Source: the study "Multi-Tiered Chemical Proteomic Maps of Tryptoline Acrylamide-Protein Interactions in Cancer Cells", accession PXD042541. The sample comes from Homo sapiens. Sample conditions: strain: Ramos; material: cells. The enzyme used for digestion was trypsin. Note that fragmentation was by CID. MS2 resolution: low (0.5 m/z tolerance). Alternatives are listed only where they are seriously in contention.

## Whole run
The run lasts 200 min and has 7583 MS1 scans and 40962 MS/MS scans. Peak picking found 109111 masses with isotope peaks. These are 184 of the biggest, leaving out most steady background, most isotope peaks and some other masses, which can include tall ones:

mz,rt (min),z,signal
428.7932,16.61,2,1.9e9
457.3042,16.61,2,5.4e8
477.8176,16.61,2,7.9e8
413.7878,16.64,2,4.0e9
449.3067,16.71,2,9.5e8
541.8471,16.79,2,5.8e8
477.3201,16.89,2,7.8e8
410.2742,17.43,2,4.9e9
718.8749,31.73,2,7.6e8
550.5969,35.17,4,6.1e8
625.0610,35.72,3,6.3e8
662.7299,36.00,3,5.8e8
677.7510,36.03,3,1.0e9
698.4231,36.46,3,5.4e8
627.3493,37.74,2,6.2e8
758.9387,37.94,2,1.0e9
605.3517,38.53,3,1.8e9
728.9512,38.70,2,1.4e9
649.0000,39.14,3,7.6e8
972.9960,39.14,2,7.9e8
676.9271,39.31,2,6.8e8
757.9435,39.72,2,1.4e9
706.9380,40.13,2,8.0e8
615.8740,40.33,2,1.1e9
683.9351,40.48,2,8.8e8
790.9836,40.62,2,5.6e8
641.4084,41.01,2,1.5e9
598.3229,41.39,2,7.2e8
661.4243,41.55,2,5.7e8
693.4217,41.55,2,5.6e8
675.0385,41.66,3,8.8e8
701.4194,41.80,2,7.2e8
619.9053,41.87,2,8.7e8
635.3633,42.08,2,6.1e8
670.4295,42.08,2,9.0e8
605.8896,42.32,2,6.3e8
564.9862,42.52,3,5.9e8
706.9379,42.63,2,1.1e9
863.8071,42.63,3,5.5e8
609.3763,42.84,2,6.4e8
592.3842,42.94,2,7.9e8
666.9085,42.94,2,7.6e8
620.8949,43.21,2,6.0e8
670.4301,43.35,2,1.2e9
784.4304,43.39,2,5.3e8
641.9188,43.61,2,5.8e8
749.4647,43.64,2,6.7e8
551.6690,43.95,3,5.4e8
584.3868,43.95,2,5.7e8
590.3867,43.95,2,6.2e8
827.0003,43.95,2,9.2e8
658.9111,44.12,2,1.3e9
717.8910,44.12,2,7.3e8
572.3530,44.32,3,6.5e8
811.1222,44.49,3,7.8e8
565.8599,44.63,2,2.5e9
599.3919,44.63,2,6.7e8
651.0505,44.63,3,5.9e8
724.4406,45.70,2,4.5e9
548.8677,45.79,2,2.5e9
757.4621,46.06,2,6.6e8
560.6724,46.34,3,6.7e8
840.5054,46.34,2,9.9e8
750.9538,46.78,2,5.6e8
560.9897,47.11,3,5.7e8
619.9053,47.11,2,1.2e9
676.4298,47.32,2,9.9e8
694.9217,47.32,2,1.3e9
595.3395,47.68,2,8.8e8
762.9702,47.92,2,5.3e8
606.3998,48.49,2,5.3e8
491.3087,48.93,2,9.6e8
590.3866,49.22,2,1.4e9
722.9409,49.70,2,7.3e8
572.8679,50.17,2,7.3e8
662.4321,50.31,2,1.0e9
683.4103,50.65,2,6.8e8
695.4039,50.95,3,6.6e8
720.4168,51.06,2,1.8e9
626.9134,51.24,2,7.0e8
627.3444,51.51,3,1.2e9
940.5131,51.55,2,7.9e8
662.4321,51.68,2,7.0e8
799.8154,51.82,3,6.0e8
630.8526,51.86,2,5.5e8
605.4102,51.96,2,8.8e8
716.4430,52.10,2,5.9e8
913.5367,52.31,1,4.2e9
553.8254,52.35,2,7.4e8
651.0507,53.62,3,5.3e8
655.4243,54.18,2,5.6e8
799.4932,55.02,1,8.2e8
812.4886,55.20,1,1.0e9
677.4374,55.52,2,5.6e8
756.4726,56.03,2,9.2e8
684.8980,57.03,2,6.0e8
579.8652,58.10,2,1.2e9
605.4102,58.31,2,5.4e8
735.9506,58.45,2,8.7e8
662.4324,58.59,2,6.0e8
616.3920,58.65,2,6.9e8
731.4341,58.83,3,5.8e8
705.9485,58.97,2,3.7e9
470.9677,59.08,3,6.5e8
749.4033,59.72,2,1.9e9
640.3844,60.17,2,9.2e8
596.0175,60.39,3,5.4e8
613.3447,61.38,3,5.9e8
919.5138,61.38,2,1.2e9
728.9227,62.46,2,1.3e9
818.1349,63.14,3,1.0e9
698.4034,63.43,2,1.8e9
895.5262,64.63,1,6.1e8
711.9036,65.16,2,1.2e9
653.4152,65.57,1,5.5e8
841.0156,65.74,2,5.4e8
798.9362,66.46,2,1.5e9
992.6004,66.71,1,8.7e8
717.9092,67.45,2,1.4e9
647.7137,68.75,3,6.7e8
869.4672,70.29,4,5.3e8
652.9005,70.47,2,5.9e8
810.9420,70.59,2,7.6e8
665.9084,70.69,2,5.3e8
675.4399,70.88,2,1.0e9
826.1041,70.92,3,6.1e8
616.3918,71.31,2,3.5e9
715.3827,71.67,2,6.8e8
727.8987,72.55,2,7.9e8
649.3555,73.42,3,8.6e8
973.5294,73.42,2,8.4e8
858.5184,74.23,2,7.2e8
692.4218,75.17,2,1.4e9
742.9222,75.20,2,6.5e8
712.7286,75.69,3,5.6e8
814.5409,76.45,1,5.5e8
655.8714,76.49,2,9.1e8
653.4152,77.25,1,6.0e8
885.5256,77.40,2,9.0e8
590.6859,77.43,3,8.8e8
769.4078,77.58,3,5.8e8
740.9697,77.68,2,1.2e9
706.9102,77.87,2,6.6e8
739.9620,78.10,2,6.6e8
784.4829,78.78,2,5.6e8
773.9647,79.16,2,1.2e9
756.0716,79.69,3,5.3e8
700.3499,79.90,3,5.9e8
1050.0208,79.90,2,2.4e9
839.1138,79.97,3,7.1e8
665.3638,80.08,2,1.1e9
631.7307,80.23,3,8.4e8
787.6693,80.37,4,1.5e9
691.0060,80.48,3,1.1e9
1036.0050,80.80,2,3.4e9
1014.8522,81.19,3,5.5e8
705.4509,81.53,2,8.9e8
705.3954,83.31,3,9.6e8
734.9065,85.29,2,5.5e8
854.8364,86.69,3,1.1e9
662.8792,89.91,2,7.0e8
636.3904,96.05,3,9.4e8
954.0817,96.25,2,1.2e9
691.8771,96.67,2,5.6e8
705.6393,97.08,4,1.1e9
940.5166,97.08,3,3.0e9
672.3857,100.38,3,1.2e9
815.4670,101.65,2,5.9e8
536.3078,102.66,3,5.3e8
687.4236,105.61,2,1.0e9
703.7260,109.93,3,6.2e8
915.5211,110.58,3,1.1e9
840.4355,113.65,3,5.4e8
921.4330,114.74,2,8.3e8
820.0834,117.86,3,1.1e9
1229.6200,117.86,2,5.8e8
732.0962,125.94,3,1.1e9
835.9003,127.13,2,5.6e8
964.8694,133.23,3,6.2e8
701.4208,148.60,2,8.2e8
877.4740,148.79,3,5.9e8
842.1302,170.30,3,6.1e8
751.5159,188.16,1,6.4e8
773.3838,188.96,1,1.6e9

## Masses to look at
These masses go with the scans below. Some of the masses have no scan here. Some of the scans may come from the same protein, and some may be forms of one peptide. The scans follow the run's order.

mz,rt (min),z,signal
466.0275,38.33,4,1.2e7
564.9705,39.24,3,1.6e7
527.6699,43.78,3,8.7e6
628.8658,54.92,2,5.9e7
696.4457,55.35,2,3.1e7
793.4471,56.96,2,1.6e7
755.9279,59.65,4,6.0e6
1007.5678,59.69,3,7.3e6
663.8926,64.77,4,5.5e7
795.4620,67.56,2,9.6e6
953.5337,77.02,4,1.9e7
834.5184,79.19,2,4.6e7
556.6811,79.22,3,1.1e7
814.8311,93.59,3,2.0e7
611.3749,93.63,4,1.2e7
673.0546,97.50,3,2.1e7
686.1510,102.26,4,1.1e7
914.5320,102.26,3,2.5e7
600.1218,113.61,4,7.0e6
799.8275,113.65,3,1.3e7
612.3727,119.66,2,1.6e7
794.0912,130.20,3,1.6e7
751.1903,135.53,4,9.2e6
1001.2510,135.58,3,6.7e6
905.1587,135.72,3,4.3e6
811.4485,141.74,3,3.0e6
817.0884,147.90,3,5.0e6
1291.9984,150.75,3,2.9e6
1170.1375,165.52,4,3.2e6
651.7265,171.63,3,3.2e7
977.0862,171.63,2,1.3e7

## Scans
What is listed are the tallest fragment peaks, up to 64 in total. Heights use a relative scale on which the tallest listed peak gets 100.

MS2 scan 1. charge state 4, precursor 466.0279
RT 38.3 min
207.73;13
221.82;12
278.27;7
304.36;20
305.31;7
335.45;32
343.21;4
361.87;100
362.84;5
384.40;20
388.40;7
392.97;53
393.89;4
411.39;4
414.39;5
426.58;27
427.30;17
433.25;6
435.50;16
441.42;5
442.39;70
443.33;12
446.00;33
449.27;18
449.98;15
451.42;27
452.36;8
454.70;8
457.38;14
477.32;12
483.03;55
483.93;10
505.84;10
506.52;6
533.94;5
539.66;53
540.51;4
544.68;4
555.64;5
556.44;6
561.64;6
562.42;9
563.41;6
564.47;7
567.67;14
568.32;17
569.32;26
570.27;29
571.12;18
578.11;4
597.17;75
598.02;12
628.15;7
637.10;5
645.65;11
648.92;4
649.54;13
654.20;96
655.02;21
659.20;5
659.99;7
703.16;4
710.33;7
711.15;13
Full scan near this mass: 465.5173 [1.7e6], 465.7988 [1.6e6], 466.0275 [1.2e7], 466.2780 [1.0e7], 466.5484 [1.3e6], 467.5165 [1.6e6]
Ion assignments: 451.42 = y1 +K(tmtpro), 304.36 = y2 2+ +R, 361.87 = y3 2+ +D, 483.03 = y5 2+ +LE, 539.66 = y6 2+ +L, 597.17 = y7 2+ +D, 654.20 = y8 2+ +N, 442.39 = b1 +(tmtpro)-H, 221.82 = b1 2+, 335.45 = b3 2+ +LN, 392.97 = b4 2+ +D, 449.27 = b5 2+ +L, 505.84 = b6 2+ +L, 570.27 = b7 2+ +E, 443.33 = b1 13C, 452.36 = y1 13C
Suggested sequence: (tmtpro)-HLNDLLEDRK(tmtpro) - 99%
Source protein: Chromosome-associated kinesin KIF4A (KIF4A, O95239) (or a close relative)

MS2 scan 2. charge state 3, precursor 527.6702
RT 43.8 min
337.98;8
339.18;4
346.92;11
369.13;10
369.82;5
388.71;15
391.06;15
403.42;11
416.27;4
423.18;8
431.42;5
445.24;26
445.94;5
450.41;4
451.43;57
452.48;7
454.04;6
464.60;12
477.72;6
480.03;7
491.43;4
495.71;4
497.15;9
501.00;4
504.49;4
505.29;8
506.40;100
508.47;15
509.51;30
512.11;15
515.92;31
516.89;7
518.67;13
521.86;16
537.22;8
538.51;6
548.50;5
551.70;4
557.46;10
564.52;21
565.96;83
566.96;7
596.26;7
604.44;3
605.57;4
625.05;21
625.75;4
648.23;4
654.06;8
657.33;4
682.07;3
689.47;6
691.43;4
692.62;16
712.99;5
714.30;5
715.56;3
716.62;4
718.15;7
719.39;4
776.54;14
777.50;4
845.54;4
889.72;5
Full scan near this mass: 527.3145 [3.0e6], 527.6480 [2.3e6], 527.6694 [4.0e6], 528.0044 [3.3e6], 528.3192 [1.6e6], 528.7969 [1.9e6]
Ion assignments: 451.43 = y1 +K(tmtpro), 564.52 = y2 +L, 692.62 = y3 +Q, 346.92 = y3 2+, 403.42 = y4 2+ +I, 548.50 = b2 +DK(tmtpro), 776.54 = b4 +EV, 388.71 = b4 2+, 889.72 = b5 +I, 445.24 = b5 2+, 509.51 = b6 2+ +Q, 565.96 = b7 2+ +L, 508.47 = y6-H2O 2+, 521.86 = precursor-H2O 3+, 452.48 = y1 13C, 777.50 = b4 13C
Suggested sequence: DK(tmtpro)EVIQLK(tmtpro) - 98%
Source protein: Chromosome-associated kinesin KIF4A (KIF4A, O95239) (or a close relative)

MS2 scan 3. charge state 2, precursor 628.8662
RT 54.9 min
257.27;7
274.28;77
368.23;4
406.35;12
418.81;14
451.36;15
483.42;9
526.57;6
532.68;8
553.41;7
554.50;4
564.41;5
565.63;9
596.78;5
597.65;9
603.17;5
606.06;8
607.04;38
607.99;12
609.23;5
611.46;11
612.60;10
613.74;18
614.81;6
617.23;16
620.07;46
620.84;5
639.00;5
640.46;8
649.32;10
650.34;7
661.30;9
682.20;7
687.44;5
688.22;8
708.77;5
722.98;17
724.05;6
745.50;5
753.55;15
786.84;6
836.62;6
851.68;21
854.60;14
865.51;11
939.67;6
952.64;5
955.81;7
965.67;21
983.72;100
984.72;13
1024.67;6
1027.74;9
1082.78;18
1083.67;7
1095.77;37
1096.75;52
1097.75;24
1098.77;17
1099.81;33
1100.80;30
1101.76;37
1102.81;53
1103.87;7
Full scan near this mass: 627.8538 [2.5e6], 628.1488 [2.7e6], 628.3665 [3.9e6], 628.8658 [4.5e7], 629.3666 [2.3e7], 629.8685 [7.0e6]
Ion assignments: 274.28 = y2 +VR, 851.68 = y7, 406.35 = b1 +(tmtpro)-T, 553.41 = b2 +F, 640.46 = b3 +S, 753.55 = b4 +L, 854.60 = b5 +T, 983.72 = b6 +E, 1082.78 = b7 +V, 257.27 = y2-NH3, 687.44 = y6-NH3, 836.62 = b5-H2O, 965.67 = b6-H2O, 620.07 = precursor-H2O 2+, 984.72 = b6 13C, 1083.67 = b7 13C
Suggested sequence: (tmtpro)-TFSLTEVR - 99%
Source protein: Chromosome-associated kinesin KIF4A (KIF4A, O95239)

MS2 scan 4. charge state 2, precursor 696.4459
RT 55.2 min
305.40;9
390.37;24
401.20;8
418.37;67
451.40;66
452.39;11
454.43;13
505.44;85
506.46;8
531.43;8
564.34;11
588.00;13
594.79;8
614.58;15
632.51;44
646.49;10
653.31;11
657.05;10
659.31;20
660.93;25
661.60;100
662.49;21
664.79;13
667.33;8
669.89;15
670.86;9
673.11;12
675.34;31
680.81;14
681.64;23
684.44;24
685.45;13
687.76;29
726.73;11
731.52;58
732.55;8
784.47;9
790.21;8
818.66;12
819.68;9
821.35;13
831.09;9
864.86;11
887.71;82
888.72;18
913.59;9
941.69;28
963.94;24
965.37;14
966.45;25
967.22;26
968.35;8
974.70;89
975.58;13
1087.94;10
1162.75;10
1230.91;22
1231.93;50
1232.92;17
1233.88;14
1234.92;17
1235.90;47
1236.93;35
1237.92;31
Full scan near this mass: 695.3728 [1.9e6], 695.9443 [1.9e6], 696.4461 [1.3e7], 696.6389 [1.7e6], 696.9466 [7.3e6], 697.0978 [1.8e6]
Ion assignments: 451.40 = y1 +K(tmtpro), 661.60 = y3 +PL, 887.71 = y5 +PE, 974.70 = y6 +S, 418.37 = b1 +(tmtpro)-L, 505.44 = b2 +S, 731.52 = b4 +PE, 941.69 = b6 +PL, 390.37 = a1, 687.76 = precursor-H2O 2+, 452.39 = y1 13C, 506.46 = b2 13C, 662.49 = y3 13C, 732.55 = b4 13C, 888.72 = y5 13C, 975.58 = y6 13C
Suggested sequence: (tmtpro)-LSPEPLK(tmtpro) - 99%
Source protein: F-actin-uncapping protein LRRC16A (CARMIL1, Q5VZK9)

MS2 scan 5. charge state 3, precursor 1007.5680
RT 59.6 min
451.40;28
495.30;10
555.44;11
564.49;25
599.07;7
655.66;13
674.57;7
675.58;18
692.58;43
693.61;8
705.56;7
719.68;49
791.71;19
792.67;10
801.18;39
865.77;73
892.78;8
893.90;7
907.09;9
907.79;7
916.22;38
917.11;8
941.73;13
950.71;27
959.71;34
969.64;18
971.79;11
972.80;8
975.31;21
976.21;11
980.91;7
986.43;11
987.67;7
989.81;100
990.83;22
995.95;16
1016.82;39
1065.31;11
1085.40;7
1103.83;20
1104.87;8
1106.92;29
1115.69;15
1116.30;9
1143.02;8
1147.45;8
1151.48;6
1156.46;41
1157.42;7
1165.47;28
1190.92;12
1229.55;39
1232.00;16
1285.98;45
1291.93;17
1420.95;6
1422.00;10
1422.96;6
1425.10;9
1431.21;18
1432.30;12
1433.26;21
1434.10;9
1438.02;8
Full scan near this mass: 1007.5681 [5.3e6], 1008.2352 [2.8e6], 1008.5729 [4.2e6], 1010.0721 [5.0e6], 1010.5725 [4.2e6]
Ion assignments: 451.40 = y1 +K(tmtpro), 564.49 = y2 +L, 692.58 = y3 +Q, 791.71 = y4 +V, 892.78 = y5 +T, 989.81 = y6 +P, 1103.83 = y7 +N, 1190.92 = y8 +S, 1291.93 = y9 +T, 980.91 = b3 +(tmtpro)-EK(tmtpro)N, 555.44 = b4 2+ +E, 599.07 = b5 2+ +S, 655.66 = b6 2+ +L, 1438.02 = b7 +Q, 719.68 = b7 2+, 801.18 = b8 2+ +Y, 865.77 = b9 2+ +E, 916.22 = b10 2+ +T, 959.71 = b11 2+ +S, 1016.82 = b12 2+ +N, 1065.31 = b13 2+ +P, 1115.69 = b14 2+ +T, 1165.47 = b15 2+ +V, 1229.55 = b16 2+ +Q, 1285.98 = b17 2+ +L, 674.57 = y3-H2O, 675.58 = y3-NH3, 971.79 = y6-H2O, 907.09 = b10-H2O 2+, 950.71 = b11-H2O 2+, 1106.92 = b14-H2O 2+, 1156.46 = b15-H2O 2+, 693.61 = y3 13C, 990.83 = y6 13C, 1104.87 = y7 13C
Suggested sequence: (tmtpro)-EK(tmtpro)NESLQYETSNPTVQLK(tmtpro) - 99%
Source protein: Ligand-dependent nuclear receptor corepressor-like protein (LCORL, Q8N3X6)

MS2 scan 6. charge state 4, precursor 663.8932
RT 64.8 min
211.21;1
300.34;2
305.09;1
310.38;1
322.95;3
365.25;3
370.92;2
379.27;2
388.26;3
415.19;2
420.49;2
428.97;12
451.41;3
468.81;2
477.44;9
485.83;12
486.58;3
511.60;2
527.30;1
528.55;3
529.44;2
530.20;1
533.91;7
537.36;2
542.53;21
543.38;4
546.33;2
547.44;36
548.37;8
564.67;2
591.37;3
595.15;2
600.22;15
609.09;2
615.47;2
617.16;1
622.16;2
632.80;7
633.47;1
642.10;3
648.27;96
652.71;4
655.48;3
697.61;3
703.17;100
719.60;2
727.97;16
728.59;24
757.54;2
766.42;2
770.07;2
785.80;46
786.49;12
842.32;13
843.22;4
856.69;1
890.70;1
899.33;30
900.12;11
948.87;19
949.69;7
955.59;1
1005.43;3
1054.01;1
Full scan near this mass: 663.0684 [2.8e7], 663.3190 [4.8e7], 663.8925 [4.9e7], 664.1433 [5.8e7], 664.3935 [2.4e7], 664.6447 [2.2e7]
Ion assignments: 451.41 = y1 +K(tmtpro), 615.47 = y8 2+, 727.97 = y10 2+ +PQ, 785.80 = y11 2+ +D, 842.32 = y12 2+ +I, 899.33 = y13 2+ +N, 948.87 = y14 2+ +V, 632.80 = y14 3+, 703.17 = y16 3+ +PI, 547.44 = b2 +NK(tmtpro), 322.95 = b3 2+ +P, 757.54 = b4 +I, 379.27 = b4 2+, 428.97 = b5 2+ +V, 542.53 = b7 2+ +NI, 648.27 = b9 2+ +DP, 485.83 = b6 2+ or y10 3+, 548.37 = b2 13C
Suggested sequence: NK(tmtpro)PIVNIDPQTAELNHLK(tmtpro) - 99%
Source protein: Chromosome-associated kinesin KIF4A (KIF4A, O95239)

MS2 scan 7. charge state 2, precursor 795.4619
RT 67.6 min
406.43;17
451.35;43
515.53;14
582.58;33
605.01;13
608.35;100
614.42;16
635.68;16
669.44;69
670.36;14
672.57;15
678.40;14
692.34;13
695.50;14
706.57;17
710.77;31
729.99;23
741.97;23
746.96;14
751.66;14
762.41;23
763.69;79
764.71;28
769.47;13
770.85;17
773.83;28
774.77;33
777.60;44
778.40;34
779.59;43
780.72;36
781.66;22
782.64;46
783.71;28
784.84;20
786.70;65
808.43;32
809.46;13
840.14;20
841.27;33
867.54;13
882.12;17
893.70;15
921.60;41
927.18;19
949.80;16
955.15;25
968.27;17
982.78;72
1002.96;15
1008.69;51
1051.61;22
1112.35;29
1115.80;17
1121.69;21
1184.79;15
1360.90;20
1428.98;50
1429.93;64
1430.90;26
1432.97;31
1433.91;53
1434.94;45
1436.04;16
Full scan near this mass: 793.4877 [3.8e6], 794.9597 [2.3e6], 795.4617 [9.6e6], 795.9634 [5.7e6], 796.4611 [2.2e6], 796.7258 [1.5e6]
Ion assignments: 451.35 = y1 +K(tmtpro), 582.58 = y2 +M, 669.44 = y3 +S, 782.64 = y4 +L, 982.78 = y6 +SL, 1184.79 = y8 +SD, 406.43 = b1 +(tmtpro)-T, 608.35 = b3 +SD, 695.50 = b4 +S, 808.43 = b5 +L, 921.60 = b6 +L, 1008.69 = b7 +S, 1121.69 = b8-H2O, 786.70 = precursor-H2O 2+, 670.36 = y3 13C, 783.71 = y4 13C, 809.46 = b5 13C
Suggested sequence: (tmtpro)-TSDSLLSMK(tmtpro) - 99%
Source protein: Fanconi anemia group I protein (FANCI, Q9NVI1)

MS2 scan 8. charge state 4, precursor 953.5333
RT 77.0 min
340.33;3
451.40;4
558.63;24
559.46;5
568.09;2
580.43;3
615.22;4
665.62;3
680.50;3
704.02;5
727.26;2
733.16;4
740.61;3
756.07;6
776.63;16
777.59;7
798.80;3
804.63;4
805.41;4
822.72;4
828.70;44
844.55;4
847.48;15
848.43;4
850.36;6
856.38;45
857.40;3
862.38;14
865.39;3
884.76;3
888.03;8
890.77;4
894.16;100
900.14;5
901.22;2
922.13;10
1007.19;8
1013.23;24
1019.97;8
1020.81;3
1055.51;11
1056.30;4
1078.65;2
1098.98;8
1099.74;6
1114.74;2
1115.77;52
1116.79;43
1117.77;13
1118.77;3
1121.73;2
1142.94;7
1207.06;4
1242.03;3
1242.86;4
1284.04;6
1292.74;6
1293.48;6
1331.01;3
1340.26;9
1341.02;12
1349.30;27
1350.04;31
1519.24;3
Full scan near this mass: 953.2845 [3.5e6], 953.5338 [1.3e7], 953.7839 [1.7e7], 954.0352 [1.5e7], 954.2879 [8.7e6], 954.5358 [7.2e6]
Ion assignments: 451.40 = y1 +K(tmtpro), 580.43 = y2 +E, 340.33 = y3 2+ +V, 776.63 = y4 +P, 1115.77 = y7 +PNQ, 558.63 = y7 2+, 665.62 = y9 2+ +TL, 568.09 = b5 2+, 1350.04 = b7 +SQ, 847.48 = b10 2+ +ETL, 1019.97 = b13 2+ +SEE, 1055.51 = b14 2+ +A, 1098.98 = b15 2+ +S, 1242.03 = b18 2+ +SQA, 822.72 = a2, 777.59 = y4 13C
Suggested sequence: (tmtpro)-LK(tmtpro)GQVSQETLSEEASSQATLPNQPVEK(tmtpro) - 99%
Source protein: Fanconi anemia group I protein (FANCI, Q9NVI1)

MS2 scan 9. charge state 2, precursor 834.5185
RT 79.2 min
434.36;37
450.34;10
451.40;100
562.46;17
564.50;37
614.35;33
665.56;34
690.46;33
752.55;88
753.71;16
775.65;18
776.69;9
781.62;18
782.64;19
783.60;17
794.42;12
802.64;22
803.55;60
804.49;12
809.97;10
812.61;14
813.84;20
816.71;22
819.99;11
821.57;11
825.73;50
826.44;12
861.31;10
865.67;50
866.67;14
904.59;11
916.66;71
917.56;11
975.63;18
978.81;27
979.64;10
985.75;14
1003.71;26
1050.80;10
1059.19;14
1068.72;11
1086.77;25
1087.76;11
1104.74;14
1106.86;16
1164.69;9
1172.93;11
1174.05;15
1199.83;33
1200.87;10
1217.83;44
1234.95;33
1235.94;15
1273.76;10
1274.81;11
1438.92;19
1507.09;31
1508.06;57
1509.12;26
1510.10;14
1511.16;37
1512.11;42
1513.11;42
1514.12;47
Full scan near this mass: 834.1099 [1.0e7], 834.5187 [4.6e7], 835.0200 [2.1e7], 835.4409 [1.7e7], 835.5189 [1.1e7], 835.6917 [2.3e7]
Ion assignments: 451.40 = y1 +K(tmtpro), 564.50 = y2 +L, 665.56 = y3 +T, 752.55 = y4 +S, 865.67 = y5 +L, 978.81 = y6 +L, 1106.86 = y7 +Q, 1234.95 = y8 +Q, 434.36 = b1 +(tmtpro)-E, 562.46 = b2 +Q, 690.46 = b3 +Q, 803.55 = b4 +L, 916.66 = b5 +L, 1003.71 = b6 +S, 1104.74 = b7 +T, 1217.83 = b8 +L, 985.75 = b6-H2O, 1086.77 = b7-H2O, 1199.83 = b8-H2O, 975.63 = a6, 825.73 = precursor-H2O 2+, 753.71 = y4 13C, 804.49 = b4 13C, 866.67 = y5 13C, 917.56 = b5 13C, 979.64 = y6 13C, 1087.76 = b7-H2O 13C, 1200.87 = b8-H2O 13C, 1235.94 = y8 13C
Suggested sequence: (tmtpro)-EQQLLSTLK(tmtpro) - 99%
Source protein: Chromosome-associated kinesin KIF4A (KIF4A, O95239)

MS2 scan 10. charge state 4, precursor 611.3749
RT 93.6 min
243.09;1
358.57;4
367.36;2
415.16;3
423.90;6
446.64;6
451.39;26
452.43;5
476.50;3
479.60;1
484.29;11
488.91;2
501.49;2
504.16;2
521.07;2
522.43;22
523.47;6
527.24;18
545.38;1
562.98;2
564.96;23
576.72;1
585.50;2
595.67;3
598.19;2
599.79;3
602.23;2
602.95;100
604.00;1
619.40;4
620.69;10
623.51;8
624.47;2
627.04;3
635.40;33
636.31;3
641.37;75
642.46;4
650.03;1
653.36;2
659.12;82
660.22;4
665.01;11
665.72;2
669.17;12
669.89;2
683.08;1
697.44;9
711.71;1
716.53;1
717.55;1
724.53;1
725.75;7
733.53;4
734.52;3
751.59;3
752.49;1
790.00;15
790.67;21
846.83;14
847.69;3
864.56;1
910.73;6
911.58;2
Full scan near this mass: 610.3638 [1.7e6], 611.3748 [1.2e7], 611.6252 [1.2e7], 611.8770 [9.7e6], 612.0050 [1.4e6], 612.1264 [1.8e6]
Ion assignments: 451.39 = y1 +K(tmtpro), 522.43 = y2 +A, 623.51 = y3 +T, 751.59 = y4 +Q, 602.95 = y8 2+, 562.98 = b4 2+, 669.17 = b6 2+ +LV, 725.75 = b7 2+ +L, 790.00 = b8 2+ +E, 846.83 = b9 2+ +L, 910.73 = b10 2+ +Q, 733.53 = y4-H2O, 452.43 = y1 13C, 523.47 = y2 13C, 624.47 = y3 13C, 752.49 = y4 13C
Suggested sequence: (tmtpro)-EK(tmtpro)EELVLELQTAK(tmtpro) - 99%
Source protein: Chromosome-associated kinesin KIF4A (KIF4A, O95239)

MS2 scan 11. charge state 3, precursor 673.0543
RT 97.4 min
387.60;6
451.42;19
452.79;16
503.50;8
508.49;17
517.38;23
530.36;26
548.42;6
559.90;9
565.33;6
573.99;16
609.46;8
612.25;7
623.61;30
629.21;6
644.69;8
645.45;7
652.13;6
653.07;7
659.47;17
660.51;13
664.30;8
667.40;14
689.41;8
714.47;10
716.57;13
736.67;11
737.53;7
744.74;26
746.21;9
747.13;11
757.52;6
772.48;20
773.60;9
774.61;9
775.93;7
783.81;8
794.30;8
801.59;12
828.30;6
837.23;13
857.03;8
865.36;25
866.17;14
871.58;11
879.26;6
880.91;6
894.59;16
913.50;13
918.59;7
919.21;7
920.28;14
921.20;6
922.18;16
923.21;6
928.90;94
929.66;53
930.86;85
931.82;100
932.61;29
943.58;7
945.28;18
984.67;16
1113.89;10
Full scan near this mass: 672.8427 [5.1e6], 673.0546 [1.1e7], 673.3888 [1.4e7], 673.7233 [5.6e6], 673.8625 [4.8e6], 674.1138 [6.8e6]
Ion assignments: 530.36 = y5, 659.47 = y6 +E, 772.48 = y7 +L, 871.58 = y8 +V, 984.67 = y9 +L, 452.79 = b5 2+, 517.38 = b6 2+ +E, 573.99 = b7 2+ +L, 623.61 = b8 2+ +V, 744.74 = b10 2+ +LE, 801.59 = b11 2+ +N, 837.23 = b12 2+ +A, 922.18 = b14 2+ +GL, 548.42 = y10-H2O 2+, 757.52 = b4-H2O, 667.40 = precursor-H2O 3+, 773.60 = y7 13C
Suggested sequence: (tmtpro)-SNRLEELVLENAGLR - 99%
Source protein: F-actin-uncapping protein LRRC16A (CARMIL1, Q5VZK9)

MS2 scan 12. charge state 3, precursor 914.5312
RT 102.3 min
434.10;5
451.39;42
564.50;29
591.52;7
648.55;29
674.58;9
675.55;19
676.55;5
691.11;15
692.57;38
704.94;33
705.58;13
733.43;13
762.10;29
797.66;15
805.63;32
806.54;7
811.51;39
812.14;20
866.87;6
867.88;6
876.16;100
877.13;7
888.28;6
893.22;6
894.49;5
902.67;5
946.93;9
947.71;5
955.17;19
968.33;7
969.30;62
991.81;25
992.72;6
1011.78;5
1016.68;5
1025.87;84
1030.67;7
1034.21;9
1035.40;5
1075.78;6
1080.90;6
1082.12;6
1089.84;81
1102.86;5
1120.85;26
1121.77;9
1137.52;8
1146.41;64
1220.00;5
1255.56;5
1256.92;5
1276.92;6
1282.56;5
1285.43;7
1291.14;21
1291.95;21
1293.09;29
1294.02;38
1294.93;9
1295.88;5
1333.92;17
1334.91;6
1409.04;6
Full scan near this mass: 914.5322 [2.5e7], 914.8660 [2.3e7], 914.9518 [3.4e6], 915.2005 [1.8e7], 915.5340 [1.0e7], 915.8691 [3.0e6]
Ion assignments: 451.39 = y1 +K(tmtpro), 564.50 = y2 +I, 692.57 = y3 +Q, 805.63 = y4 +L, 991.81 = y5 +W, 1120.85 = y6 +E, 1276.92 = y8 +GV, 1333.92 = y9 +G, 591.52 = b5 2+, 648.55 = b6 2+ +N, 704.94 = b7 2+ +I, 733.43 = b8 2+ +G, 762.10 = b9 2+ +G, 811.51 = b10 2+ +V, 876.16 = b11 2+ +E, 969.30 = b12 2+ +W, 1025.87 = b13 2+ +L, 1089.84 = b14 2+ +Q, 1146.41 = b15 2+ +I, 674.58 = y3-H2O, 675.55 = y3-NH3, 1016.68 = b13-H2O 2+, 676.55 = y3-NH3 13C, 806.54 = y4 13C, 992.72 = y5 13C, 1121.77 = y6 13C, 1334.91 = y9 13C
Suggested sequence: (tmtpro)-K(tmtpro)EGEENIGGVEWLQIK(tmtpro) - 99%
Source protein: General transcription factor 3C polypeptide 6 (GTF3C6, Q969F1)

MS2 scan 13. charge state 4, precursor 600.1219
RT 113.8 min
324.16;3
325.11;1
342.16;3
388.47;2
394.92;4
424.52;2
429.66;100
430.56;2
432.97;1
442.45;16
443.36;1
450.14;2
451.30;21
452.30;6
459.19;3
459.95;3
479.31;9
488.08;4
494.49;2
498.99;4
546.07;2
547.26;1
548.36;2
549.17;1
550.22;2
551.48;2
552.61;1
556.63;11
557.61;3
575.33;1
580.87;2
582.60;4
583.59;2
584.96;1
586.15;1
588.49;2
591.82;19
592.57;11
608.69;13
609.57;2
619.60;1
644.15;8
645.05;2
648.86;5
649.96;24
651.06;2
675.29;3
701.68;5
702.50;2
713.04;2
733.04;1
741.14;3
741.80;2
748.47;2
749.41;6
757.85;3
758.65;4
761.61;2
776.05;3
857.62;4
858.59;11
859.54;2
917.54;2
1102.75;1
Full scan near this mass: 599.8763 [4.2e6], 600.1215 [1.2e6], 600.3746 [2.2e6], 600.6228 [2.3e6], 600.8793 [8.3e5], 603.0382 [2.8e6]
Ion assignments: 451.30 = y1 +K(tmtpro), 442.45 = y2 2+ +K(tmtpro), 498.99 = y3 2+ +L, 556.63 = y4 2+ +D, 591.82 = y5 2+ +A, 741.14 = y8 2+ +GQI, 675.29 = b3 +(tmtpro)-LQE, 608.69 = b8 2+, 644.15 = b9 2+ +A, 429.66 = b9 3+, 701.68 = b10 2+ +D, 757.85 = b11 2+ +L, 452.30 = y1 13C
Suggested sequence: (tmtpro)-LQELEGQIADLK(tmtpro)K(tmtpro) - 99%
Source protein: Chromosome-associated kinesin KIF4A (KIF4A, O95239) (or a close relative)

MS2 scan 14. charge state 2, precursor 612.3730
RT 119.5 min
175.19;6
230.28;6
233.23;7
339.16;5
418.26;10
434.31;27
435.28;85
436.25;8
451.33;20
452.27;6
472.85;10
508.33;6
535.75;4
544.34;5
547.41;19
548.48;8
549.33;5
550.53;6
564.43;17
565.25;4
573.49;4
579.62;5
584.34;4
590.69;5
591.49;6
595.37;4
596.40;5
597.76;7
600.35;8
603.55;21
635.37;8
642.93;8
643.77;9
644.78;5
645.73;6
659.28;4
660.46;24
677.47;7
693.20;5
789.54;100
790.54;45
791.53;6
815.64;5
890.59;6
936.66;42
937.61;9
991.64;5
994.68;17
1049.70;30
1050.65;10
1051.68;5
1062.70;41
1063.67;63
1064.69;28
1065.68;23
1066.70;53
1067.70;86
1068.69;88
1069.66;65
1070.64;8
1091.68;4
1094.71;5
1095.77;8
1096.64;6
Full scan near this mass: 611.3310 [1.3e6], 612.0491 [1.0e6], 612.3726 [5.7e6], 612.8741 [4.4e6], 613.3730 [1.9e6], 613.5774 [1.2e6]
Ion assignments: 175.19 = y1 +R, 435.28 = y3 +FL, 564.43 = y4 +E, 677.47 = y5 +L, 790.54 = y6 +L, 434.31 = b1 +(tmtpro)-E, 547.41 = b2 +L, 660.46 = b3 +L, 789.54 = b4 +E, 936.66 = b5 +F, 1049.70 = b6 +L, 418.26 = y3-NH3, 603.55 = precursor-H2O 2+, 436.25 = y3 13C, 548.48 = b2 13C, 565.25 = y4 13C, 791.53 = y6 13C, 937.61 = b5 13C, 1050.65 = b6 13C
Suggested sequence: (tmtpro)-ELLEFLR - 99%
Source protein: Sorting nexin-22 (SNX22, Q96L94)

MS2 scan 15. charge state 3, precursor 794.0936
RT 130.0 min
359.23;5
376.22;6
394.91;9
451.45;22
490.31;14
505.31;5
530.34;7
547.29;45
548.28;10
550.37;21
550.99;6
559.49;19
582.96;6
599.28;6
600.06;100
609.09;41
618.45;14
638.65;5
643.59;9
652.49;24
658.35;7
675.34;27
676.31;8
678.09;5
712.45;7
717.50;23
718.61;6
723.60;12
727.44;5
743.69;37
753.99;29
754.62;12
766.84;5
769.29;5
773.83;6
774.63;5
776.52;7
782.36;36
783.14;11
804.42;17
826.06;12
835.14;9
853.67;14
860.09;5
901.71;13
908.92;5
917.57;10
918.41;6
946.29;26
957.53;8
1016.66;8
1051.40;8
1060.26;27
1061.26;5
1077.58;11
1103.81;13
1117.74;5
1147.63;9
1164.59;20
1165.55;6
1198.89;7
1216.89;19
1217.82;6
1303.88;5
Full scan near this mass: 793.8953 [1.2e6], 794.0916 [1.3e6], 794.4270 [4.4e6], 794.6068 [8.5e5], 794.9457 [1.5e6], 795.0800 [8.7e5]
Ion assignments: 376.22 = y3 +NSR, 490.31 = y4 +N, 547.29 = y5 +G, 675.34 = y6 +Q, 804.42 = y7 +E, 1077.58 = y9 +C(cam)L, 1164.59 = y10 +S, 582.96 = y10 2+, 505.31 = b2 +(tmtpro)-TV, 618.45 = b3 +L, 717.50 = b4 +V, 394.91 = b5 2+ +A, 901.71 = b6 +L, 451.45 = b6 2+, 1016.66 = b7 +D, 1117.74 = b8 +T, 559.49 = b8 2+, 1216.89 = b9 +V, 609.09 = b9 2+, 1303.88 = b10 +S, 652.49 = b10 2+, 853.67 = b13 2+ +C(cam)LE, 946.29 = b15 2+ +QG, 1060.26 = b17 2+ +NN, 1103.81 = b18 2+ +S, 359.23 = y3-NH3, 658.35 = y6-NH3, 1198.89 = b9-H2O, 600.06 = b9-H2O 2+, 643.59 = b10-H2O 2+, 723.60 = b11-H2O 2+, 1051.40 = b17-H2O 2+, 917.57 = y8 or b14 2+, 548.28 = y5 13C, 676.31 = y6 13C, 718.61 = b4 13C, 1165.55 = y10 13C, 1217.82 = b9 13C
Suggested sequence: (tmtpro)-TVLVALDTVSC(cam)LEQGNNSR - 99%
Source protein: Chromosome-associated kinesin KIF4A (KIF4A, O95239) (or a close relative)

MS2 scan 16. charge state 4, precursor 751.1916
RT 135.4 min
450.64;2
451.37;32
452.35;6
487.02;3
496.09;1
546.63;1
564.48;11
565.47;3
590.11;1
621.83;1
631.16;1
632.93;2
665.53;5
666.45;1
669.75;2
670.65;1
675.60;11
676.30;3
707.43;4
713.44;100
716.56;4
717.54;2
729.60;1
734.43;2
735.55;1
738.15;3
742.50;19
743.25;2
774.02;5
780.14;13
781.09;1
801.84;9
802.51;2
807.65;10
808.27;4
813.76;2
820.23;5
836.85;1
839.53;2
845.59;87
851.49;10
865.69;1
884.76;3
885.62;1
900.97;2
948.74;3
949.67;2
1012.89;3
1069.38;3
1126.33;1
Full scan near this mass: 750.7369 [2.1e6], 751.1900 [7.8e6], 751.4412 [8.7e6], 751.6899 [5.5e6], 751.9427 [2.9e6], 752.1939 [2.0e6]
Relative to scan 9, the neutral mass is about 1333.71 Da heavier. Shared peaks include scan 9's y1, y2 and y3.
Ion assignments: 451.37 = y1 +K(tmtpro), 564.48 = y2 +L, 665.53 = y3 +T, 675.60 = b3 +(tmtpro)-QLE, 820.23 = b9 2+, 884.76 = b10 2+ +E, 948.74 = b11 2+ +Q, 1012.89 = b12 2+ +Q, 1069.38 = b13 2+ +L, 452.35 = y1 13C, 565.47 = y2 13C, 666.45 = y3 13C
Suggested sequence: (tmtpro)-QLEESVSEK(tmtpro)EQQLLSTLK(tmtpro) - 99%
Source protein: Chromosome-associated kinesin KIF4A (KIF4A, O95239)

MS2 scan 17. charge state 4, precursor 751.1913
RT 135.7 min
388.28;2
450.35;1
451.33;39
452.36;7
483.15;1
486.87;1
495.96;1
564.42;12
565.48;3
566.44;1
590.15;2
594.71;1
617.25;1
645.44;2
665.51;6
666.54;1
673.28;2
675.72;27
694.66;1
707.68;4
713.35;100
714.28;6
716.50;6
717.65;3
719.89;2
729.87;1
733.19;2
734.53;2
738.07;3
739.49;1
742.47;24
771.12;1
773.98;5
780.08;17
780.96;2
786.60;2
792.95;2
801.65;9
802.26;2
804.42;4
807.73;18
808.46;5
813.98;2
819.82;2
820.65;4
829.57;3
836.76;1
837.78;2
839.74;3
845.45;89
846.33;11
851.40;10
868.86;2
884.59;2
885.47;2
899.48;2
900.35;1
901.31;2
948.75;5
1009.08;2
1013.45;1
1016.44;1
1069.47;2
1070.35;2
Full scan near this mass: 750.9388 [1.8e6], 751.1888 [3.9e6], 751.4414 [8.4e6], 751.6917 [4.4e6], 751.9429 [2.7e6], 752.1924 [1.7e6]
Same precursor as scan 16 and at about the same time. Shared peaks include scan 16's b11 2+, y1, y2 and y3.
Ion assignments: 451.33 = y1 +K(tmtpro), 564.42 = y2 +L, 665.51 = y3 +T, 804.42 = b4, 948.75 = b11 2+, 452.36 = y1 13C, 565.48 = y2 13C, 666.54 = y3 13C
Suggested sequence: (tmtpro)-QLEESVSEK(tmtpro)EQQLLSTLK(tmtpro) - 99%
Source protein: Chromosome-associated kinesin KIF4A (KIF4A, O95239)

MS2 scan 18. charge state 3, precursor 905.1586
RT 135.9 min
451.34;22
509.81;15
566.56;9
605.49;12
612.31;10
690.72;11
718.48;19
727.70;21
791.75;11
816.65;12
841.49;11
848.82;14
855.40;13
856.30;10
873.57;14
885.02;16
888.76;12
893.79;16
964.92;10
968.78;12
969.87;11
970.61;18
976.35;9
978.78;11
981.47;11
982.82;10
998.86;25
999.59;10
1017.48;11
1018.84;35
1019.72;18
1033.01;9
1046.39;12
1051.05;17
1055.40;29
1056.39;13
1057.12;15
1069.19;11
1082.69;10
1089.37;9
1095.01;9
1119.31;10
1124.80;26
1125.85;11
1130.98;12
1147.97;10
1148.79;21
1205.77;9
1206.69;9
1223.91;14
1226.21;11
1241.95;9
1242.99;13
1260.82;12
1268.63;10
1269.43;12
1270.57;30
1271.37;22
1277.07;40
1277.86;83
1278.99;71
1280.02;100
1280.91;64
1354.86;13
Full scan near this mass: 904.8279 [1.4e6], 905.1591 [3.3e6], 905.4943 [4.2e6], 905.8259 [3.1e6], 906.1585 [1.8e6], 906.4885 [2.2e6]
Ion assignments: 1124.80 = y7, 1223.91 = y8 +V, 1354.86 = y9 +M, 727.70 = y10 2+ +V, 848.82 = y12 2+ +IE, 998.86 = y15 2+ +GNE, 1055.40 = y16 2+ +L, 605.49 = b2 +(tmtpro)-NW, 718.48 = b3 +L, 1260.82 = b8, 1270.57 = b17 2+, 1018.84 = b15 2+ or b6, 1125.85 = y7 13C
Suggested sequence: (tmtpro)-NWLGNEIEVMVSTEEAK(tmtpro)R - 99%
Source protein: Chromosome-associated kinesin KIF4A (KIF4A, O95239) (or a close relative)

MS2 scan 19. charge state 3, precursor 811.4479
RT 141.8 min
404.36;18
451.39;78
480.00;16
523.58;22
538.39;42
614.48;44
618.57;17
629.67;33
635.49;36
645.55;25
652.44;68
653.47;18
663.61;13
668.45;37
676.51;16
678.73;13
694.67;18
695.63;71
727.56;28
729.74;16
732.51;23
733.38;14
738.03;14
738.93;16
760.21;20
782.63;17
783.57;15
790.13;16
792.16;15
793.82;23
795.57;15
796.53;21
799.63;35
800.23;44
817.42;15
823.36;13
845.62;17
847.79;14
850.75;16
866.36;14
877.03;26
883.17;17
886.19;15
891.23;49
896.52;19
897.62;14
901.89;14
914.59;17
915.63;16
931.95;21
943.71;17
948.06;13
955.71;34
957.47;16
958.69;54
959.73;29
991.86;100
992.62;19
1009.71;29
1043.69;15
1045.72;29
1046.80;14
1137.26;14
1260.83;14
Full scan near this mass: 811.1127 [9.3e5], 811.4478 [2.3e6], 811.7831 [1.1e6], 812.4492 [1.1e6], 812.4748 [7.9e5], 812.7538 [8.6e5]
Ion assignments: 451.39 = y1 +K(tmtpro), 538.39 = y2 +S, 652.44 = y3 +N, 799.63 = y4 +F, 914.59 = y5 +D, 1043.69 = y6 +E, 694.67 = y9 2+ +SQE, 738.03 = y10 2+ +S, 618.57 = b3 +(tmtpro)-SLL, 732.51 = b4 +N, 845.62 = b5 +L, 958.69 = b6 +L, 1045.72 = b7 +S, 1260.83 = b9 +SQ, 695.63 = b10 2+ +E, 760.21 = b11 2+ +E, 817.42 = b12 2+ +D, 891.23 = b13 2+ +F, 948.06 = b14 2+ +N, 991.86 = b15 2+ +S, 896.52 = y5-H2O, 653.47 = y3 13C, 733.38 = b4 13C, 959.73 = b6 13C, 1046.80 = b7 13C
Suggested sequence: (tmtpro)-SLLNLLSSQEEDFNSK(tmtpro) - 99%
Source protein: Fanconi anemia group I protein (FANCI, Q9NVI1)

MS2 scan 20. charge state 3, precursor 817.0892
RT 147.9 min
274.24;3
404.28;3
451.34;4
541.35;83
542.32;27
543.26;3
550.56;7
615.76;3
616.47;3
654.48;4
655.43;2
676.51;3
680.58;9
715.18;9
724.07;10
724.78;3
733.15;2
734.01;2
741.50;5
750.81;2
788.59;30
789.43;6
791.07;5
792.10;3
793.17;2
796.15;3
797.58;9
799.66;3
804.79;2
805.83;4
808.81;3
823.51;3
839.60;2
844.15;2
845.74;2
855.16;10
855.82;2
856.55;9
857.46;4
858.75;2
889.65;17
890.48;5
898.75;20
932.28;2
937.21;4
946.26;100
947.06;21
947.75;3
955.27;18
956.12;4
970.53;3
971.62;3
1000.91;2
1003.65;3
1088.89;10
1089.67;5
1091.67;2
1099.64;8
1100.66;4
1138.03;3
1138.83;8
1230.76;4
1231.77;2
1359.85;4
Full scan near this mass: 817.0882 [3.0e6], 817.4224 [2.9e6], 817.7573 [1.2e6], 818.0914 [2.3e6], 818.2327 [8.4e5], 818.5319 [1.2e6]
Ion assignments: 274.24 = y2 +VR, 541.35 = y5 +PGL, 654.48 = y6 +I, 741.50 = y7 +S, 856.55 = y8 +D, 404.28 = b1 +(tmtpro)-V, 823.51 = b4 +QYQ, 970.53 = b5 +F, 1099.64 = b6 +E, 1230.76 = b7 +M, 1359.85 = b8 +E, 680.58 = b8 2+, 724.07 = b9 2+ +S, 797.58 = b10 2+ +F, 855.16 = b11 2+ +D, 898.75 = b12 2+ +S, 955.27 = b13 2+ +I, 1088.89 = b16 2+ +PGL, 839.60 = y8-NH3, 715.18 = b9-H2O 2+, 788.59 = b10-H2O 2+, 889.65 = b12-H2O 2+, 946.26 = b13-H2O 2+, 542.32 = y5 13C, 655.43 = y6 13C, 857.46 = y8 13C, 1100.66 = b6 13C, 1231.77 = b7 13C
Suggested sequence: (tmtpro)-VQYQFEMESFDSIPGLVR - 99%
Source protein: Breast cancer anti-estrogen resistance protein 3 (BCAR3, O75815)

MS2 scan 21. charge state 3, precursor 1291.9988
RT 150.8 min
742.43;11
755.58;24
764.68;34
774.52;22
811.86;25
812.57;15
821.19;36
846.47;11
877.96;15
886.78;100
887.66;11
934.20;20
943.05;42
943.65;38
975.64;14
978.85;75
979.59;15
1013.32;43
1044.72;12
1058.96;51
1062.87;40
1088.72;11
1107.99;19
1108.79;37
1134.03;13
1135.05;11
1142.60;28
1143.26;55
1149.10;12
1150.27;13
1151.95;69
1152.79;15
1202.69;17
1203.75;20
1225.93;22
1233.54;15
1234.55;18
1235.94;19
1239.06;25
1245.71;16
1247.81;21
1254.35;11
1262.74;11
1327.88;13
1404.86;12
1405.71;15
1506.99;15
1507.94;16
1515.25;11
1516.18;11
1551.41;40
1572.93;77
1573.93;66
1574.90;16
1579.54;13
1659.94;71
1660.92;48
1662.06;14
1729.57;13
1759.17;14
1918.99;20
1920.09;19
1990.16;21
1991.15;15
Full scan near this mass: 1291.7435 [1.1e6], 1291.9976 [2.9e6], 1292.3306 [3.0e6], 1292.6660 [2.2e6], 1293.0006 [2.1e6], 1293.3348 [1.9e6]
Ion assignments: 846.47 = y7, 975.64 = y8 +E, 1404.86 = y12, 1572.93 = y14 +PA, 1659.94 = y15 +S, 1759.17 = y16 +V, 1918.99 = y17 +C(cam), 1990.16 = y18 +A, 774.52 = b4, 764.68 = b12 2+, 821.19 = b13 2+ +L, 886.78 = b14 2+ +M, 943.05 = b15 2+ +I, 978.85 = b16 2+ +A, 1058.96 = b17 2+ +C(cam), 1151.95 = b19 2+ +VS, 1235.94 = b21 2+ +PA, 1515.25 = b26 2+, 1579.54 = b27 2+ +E, 1088.72 = y9 or b8, 1202.69 = y10 or b9, 1327.88 = b23-H2O 2+ or y24-H2O 2+, 1573.93 = y14 13C, 1660.92 = y15 13C, 1920.09 = y17 13C, 1991.15 = y18 13C
Suggested sequence: (tmtpro)-LLQDSLGGNSHTLMIAC(cam)VSPADSNLEETLNTLR - 99%
Source protein: Chromosome-associated kinesin KIF4A (KIF4A, O95239)

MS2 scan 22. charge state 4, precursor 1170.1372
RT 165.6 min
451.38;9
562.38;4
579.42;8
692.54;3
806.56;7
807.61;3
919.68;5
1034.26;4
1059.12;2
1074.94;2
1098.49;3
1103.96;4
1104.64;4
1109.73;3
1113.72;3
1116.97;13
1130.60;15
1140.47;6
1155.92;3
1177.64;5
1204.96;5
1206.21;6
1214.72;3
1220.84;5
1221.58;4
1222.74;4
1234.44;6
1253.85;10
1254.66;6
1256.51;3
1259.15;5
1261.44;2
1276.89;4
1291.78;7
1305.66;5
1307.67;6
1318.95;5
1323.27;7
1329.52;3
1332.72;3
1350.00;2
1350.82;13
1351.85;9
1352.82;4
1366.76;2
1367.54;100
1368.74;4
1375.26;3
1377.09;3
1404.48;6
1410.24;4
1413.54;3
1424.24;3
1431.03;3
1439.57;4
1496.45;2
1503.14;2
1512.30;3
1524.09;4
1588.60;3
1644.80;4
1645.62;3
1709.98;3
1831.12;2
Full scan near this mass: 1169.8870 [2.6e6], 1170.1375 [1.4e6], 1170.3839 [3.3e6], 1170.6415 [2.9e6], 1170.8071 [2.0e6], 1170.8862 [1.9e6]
Ion assignments: 451.38 = y1 +K(tmtpro), 579.42 = y2 +Q, 692.54 = y3 +L, 806.56 = y4 +N, 919.68 = y5 +I, 1350.00 = y17 2+, 1222.74 = b8, 1350.82 = b9 +Q, 1307.67 = b19 2+, 1644.80 = b22 2+ +K(tmtpro)EL, 1367.54 = b29 3+, 562.38 = y2-NH3, 1130.60 = y7-NH3, 1332.72 = b9-H2O, 807.61 = y4 13C, 1351.85 = b9 13C
Suggested sequence: (tmtpro)-MTQNDSQLQPIQYQYQDN(deam)IK(tmtpro)ELELEVINLQK(tmtpro) - 35%; else (tmtpro)-MTQNDSQLQPIQYQYQ(deam)DNIK(tmtpro)ELELEVINLQK(tmtpro) - 20%; else (tmtpro)-MTQNDSQLQPIQYQYQDNIK(tmtpro)ELELEVINLQK(tmtpro) picked at isotope +1 - 10%; else (tmtpro)-MTQNDSQLQPIQYQ(deam)YQDNIK(tmtpro)ELELEVINLQK(tmtpro) - 10%
Source protein: Chromosome-associated kinesin KIF4A (KIF4A, O95239), if the peptide is right

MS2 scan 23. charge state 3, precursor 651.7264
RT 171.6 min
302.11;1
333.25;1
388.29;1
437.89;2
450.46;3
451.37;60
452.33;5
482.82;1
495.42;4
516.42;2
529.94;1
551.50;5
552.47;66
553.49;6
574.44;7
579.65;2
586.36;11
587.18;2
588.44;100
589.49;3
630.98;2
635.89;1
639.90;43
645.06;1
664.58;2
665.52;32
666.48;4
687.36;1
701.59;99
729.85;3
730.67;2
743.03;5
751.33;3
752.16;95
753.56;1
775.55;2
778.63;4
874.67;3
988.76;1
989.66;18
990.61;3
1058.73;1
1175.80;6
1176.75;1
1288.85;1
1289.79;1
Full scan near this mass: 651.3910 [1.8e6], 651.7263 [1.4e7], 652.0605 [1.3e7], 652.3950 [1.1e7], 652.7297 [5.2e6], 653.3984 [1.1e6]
Ion assignments: 451.37 = y1 +K(tmtpro), 552.47 = y2 +T, 665.52 = y3 +I, 778.63 = y4 +L, 775.55 = b4, 874.67 = b5 +V, 437.89 = b5 2+, 989.66 = b6 +D, 495.42 = b6 2+, 1175.80 = b7 +W, 588.44 = b7 2+, 1288.85 = b8 +L, 701.59 = b9 2+ +I, 752.16 = b10 2+ +T, 579.65 = b7-H2O 2+, 743.03 = b10-H2O 2+, 452.33 = y1 13C, 553.49 = y2 13C, 666.48 = y3 13C, 990.61 = b6 13C, 1176.75 = b7 13C
Suggested sequence: (tmtpro)-VLEEVDWLITK(tmtpro) - 99%
Source protein: Fanconi anemia group I protein (FANCI, Q9NVI1)

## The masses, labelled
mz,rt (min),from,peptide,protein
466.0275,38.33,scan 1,(tmtpro)-HLNDLLEDRK(tmtpro),KIF4A (or a close relative)
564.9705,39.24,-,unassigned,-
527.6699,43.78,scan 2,DK(tmtpro)EVIQLK(tmtpro),KIF4A (or a close relative)
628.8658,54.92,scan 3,(tmtpro)-TFSLTEVR,KIF4A
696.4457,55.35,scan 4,(tmtpro)-LSPEPLK(tmtpro),CARMIL1
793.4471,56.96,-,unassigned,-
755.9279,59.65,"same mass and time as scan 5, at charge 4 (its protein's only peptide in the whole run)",(tmtpro)-EK(tmtpro)NESLQYETSNPTVQLK(tmtpro),LCORL (rests on one peptide)
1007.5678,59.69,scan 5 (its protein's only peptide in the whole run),(tmtpro)-EK(tmtpro)NESLQYETSNPTVQLK(tmtpro),LCORL (rests on one peptide)
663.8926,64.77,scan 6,NK(tmtpro)PIVNIDPQTAELNHLK(tmtpro),KIF4A
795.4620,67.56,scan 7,(tmtpro)-TSDSLLSMK(tmtpro),FANCI
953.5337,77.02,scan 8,(tmtpro)-LK(tmtpro)GQVSQETLSEEASSQATLPNQPVEK(tmtpro),FANCI
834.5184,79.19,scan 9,(tmtpro)-EQQLLSTLK(tmtpro),KIF4A
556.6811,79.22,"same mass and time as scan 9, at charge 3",(tmtpro)-EQQLLSTLK(tmtpro),KIF4A
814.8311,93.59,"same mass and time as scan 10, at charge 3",(tmtpro)-EK(tmtpro)EELVLELQTAK(tmtpro),KIF4A
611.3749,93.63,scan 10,(tmtpro)-EK(tmtpro)EELVLELQTAK(tmtpro),KIF4A
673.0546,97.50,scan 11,(tmtpro)-SNRLEELVLENAGLR,CARMIL1
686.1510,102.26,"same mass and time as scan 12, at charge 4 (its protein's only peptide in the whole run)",(tmtpro)-K(tmtpro)EGEENIGGVEWLQIK(tmtpro),GTF3C6 (rests on one peptide)
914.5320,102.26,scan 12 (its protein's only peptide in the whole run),(tmtpro)-K(tmtpro)EGEENIGGVEWLQIK(tmtpro),GTF3C6 (rests on one peptide)
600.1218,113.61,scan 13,(tmtpro)-LQELEGQIADLK(tmtpro)K(tmtpro),KIF4A (or a close relative)
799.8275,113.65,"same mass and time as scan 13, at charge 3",(tmtpro)-LQELEGQIADLK(tmtpro)K(tmtpro),KIF4A (or a close relative)
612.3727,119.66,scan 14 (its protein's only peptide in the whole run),(tmtpro)-ELLEFLR,SNX22 (rests on one peptide)
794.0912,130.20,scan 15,(tmtpro)-TVLVALDTVSC(cam)LEQGNNSR,KIF4A (or a close relative)
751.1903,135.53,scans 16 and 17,(tmtpro)-QLEESVSEK(tmtpro)EQQLLSTLK(tmtpro),KIF4A
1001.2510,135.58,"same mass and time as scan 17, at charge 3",(tmtpro)-QLEESVSEK(tmtpro)EQQLLSTLK(tmtpro),KIF4A
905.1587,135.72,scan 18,(tmtpro)-NWLGNEIEVMVSTEEAK(tmtpro)R,KIF4A (or a close relative)
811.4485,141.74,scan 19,(tmtpro)-SLLNLLSSQEEDFNSK(tmtpro),FANCI
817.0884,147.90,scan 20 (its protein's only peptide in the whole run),(tmtpro)-VQYQFEMESFDSIPGLVR,BCAR3 (rests on one peptide)
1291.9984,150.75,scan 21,(tmtpro)-LLQDSLGGNSHTLMIAC(cam)VSPADSNLEETLNTLR,KIF4A
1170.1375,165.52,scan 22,(tmtpro)-MTQNDSQLQPIQYQYQDN(deam)IK(tmtpro)ELELEVINLQK(tmtpro) (only a guess),"KIF4A, if the peptide is right"
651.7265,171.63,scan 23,(tmtpro)-VLEEVDWLITK(tmtpro),FANCI
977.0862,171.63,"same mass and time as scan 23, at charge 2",(tmtpro)-VLEEVDWLITK(tmtpro),FANCI

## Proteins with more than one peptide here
- Scans 1, 2, 3, 6, 9, 10, 13, 15, 16, 17, 18 and 21: 11 peptides of Chromosome-associated kinesin KIF4A (KIF4A, O95239). These scans cover residues 180-198, 296-328, 338-355, 574-586, 602-614, 669-676, 745-772, 799-806 and 947-964 of its 1232 residues. 5 of the peptides could also come from a close relative. Scan 22 may belong here too.
- Scans 4 and 11: 2 peptides of F-actin-uncapping protein LRRC16A (CARMIL1, Q5VZK9). These scans cover residues 245-259 and 436-442 of its 1371 residues.
- Scans 7, 8, 19 and 23: 4 peptides of Fanconi anemia group I protein (FANCI, Q9NVI1). These scans cover residues 800-808, 965-980 and 1095-1132 of its 1328 residues.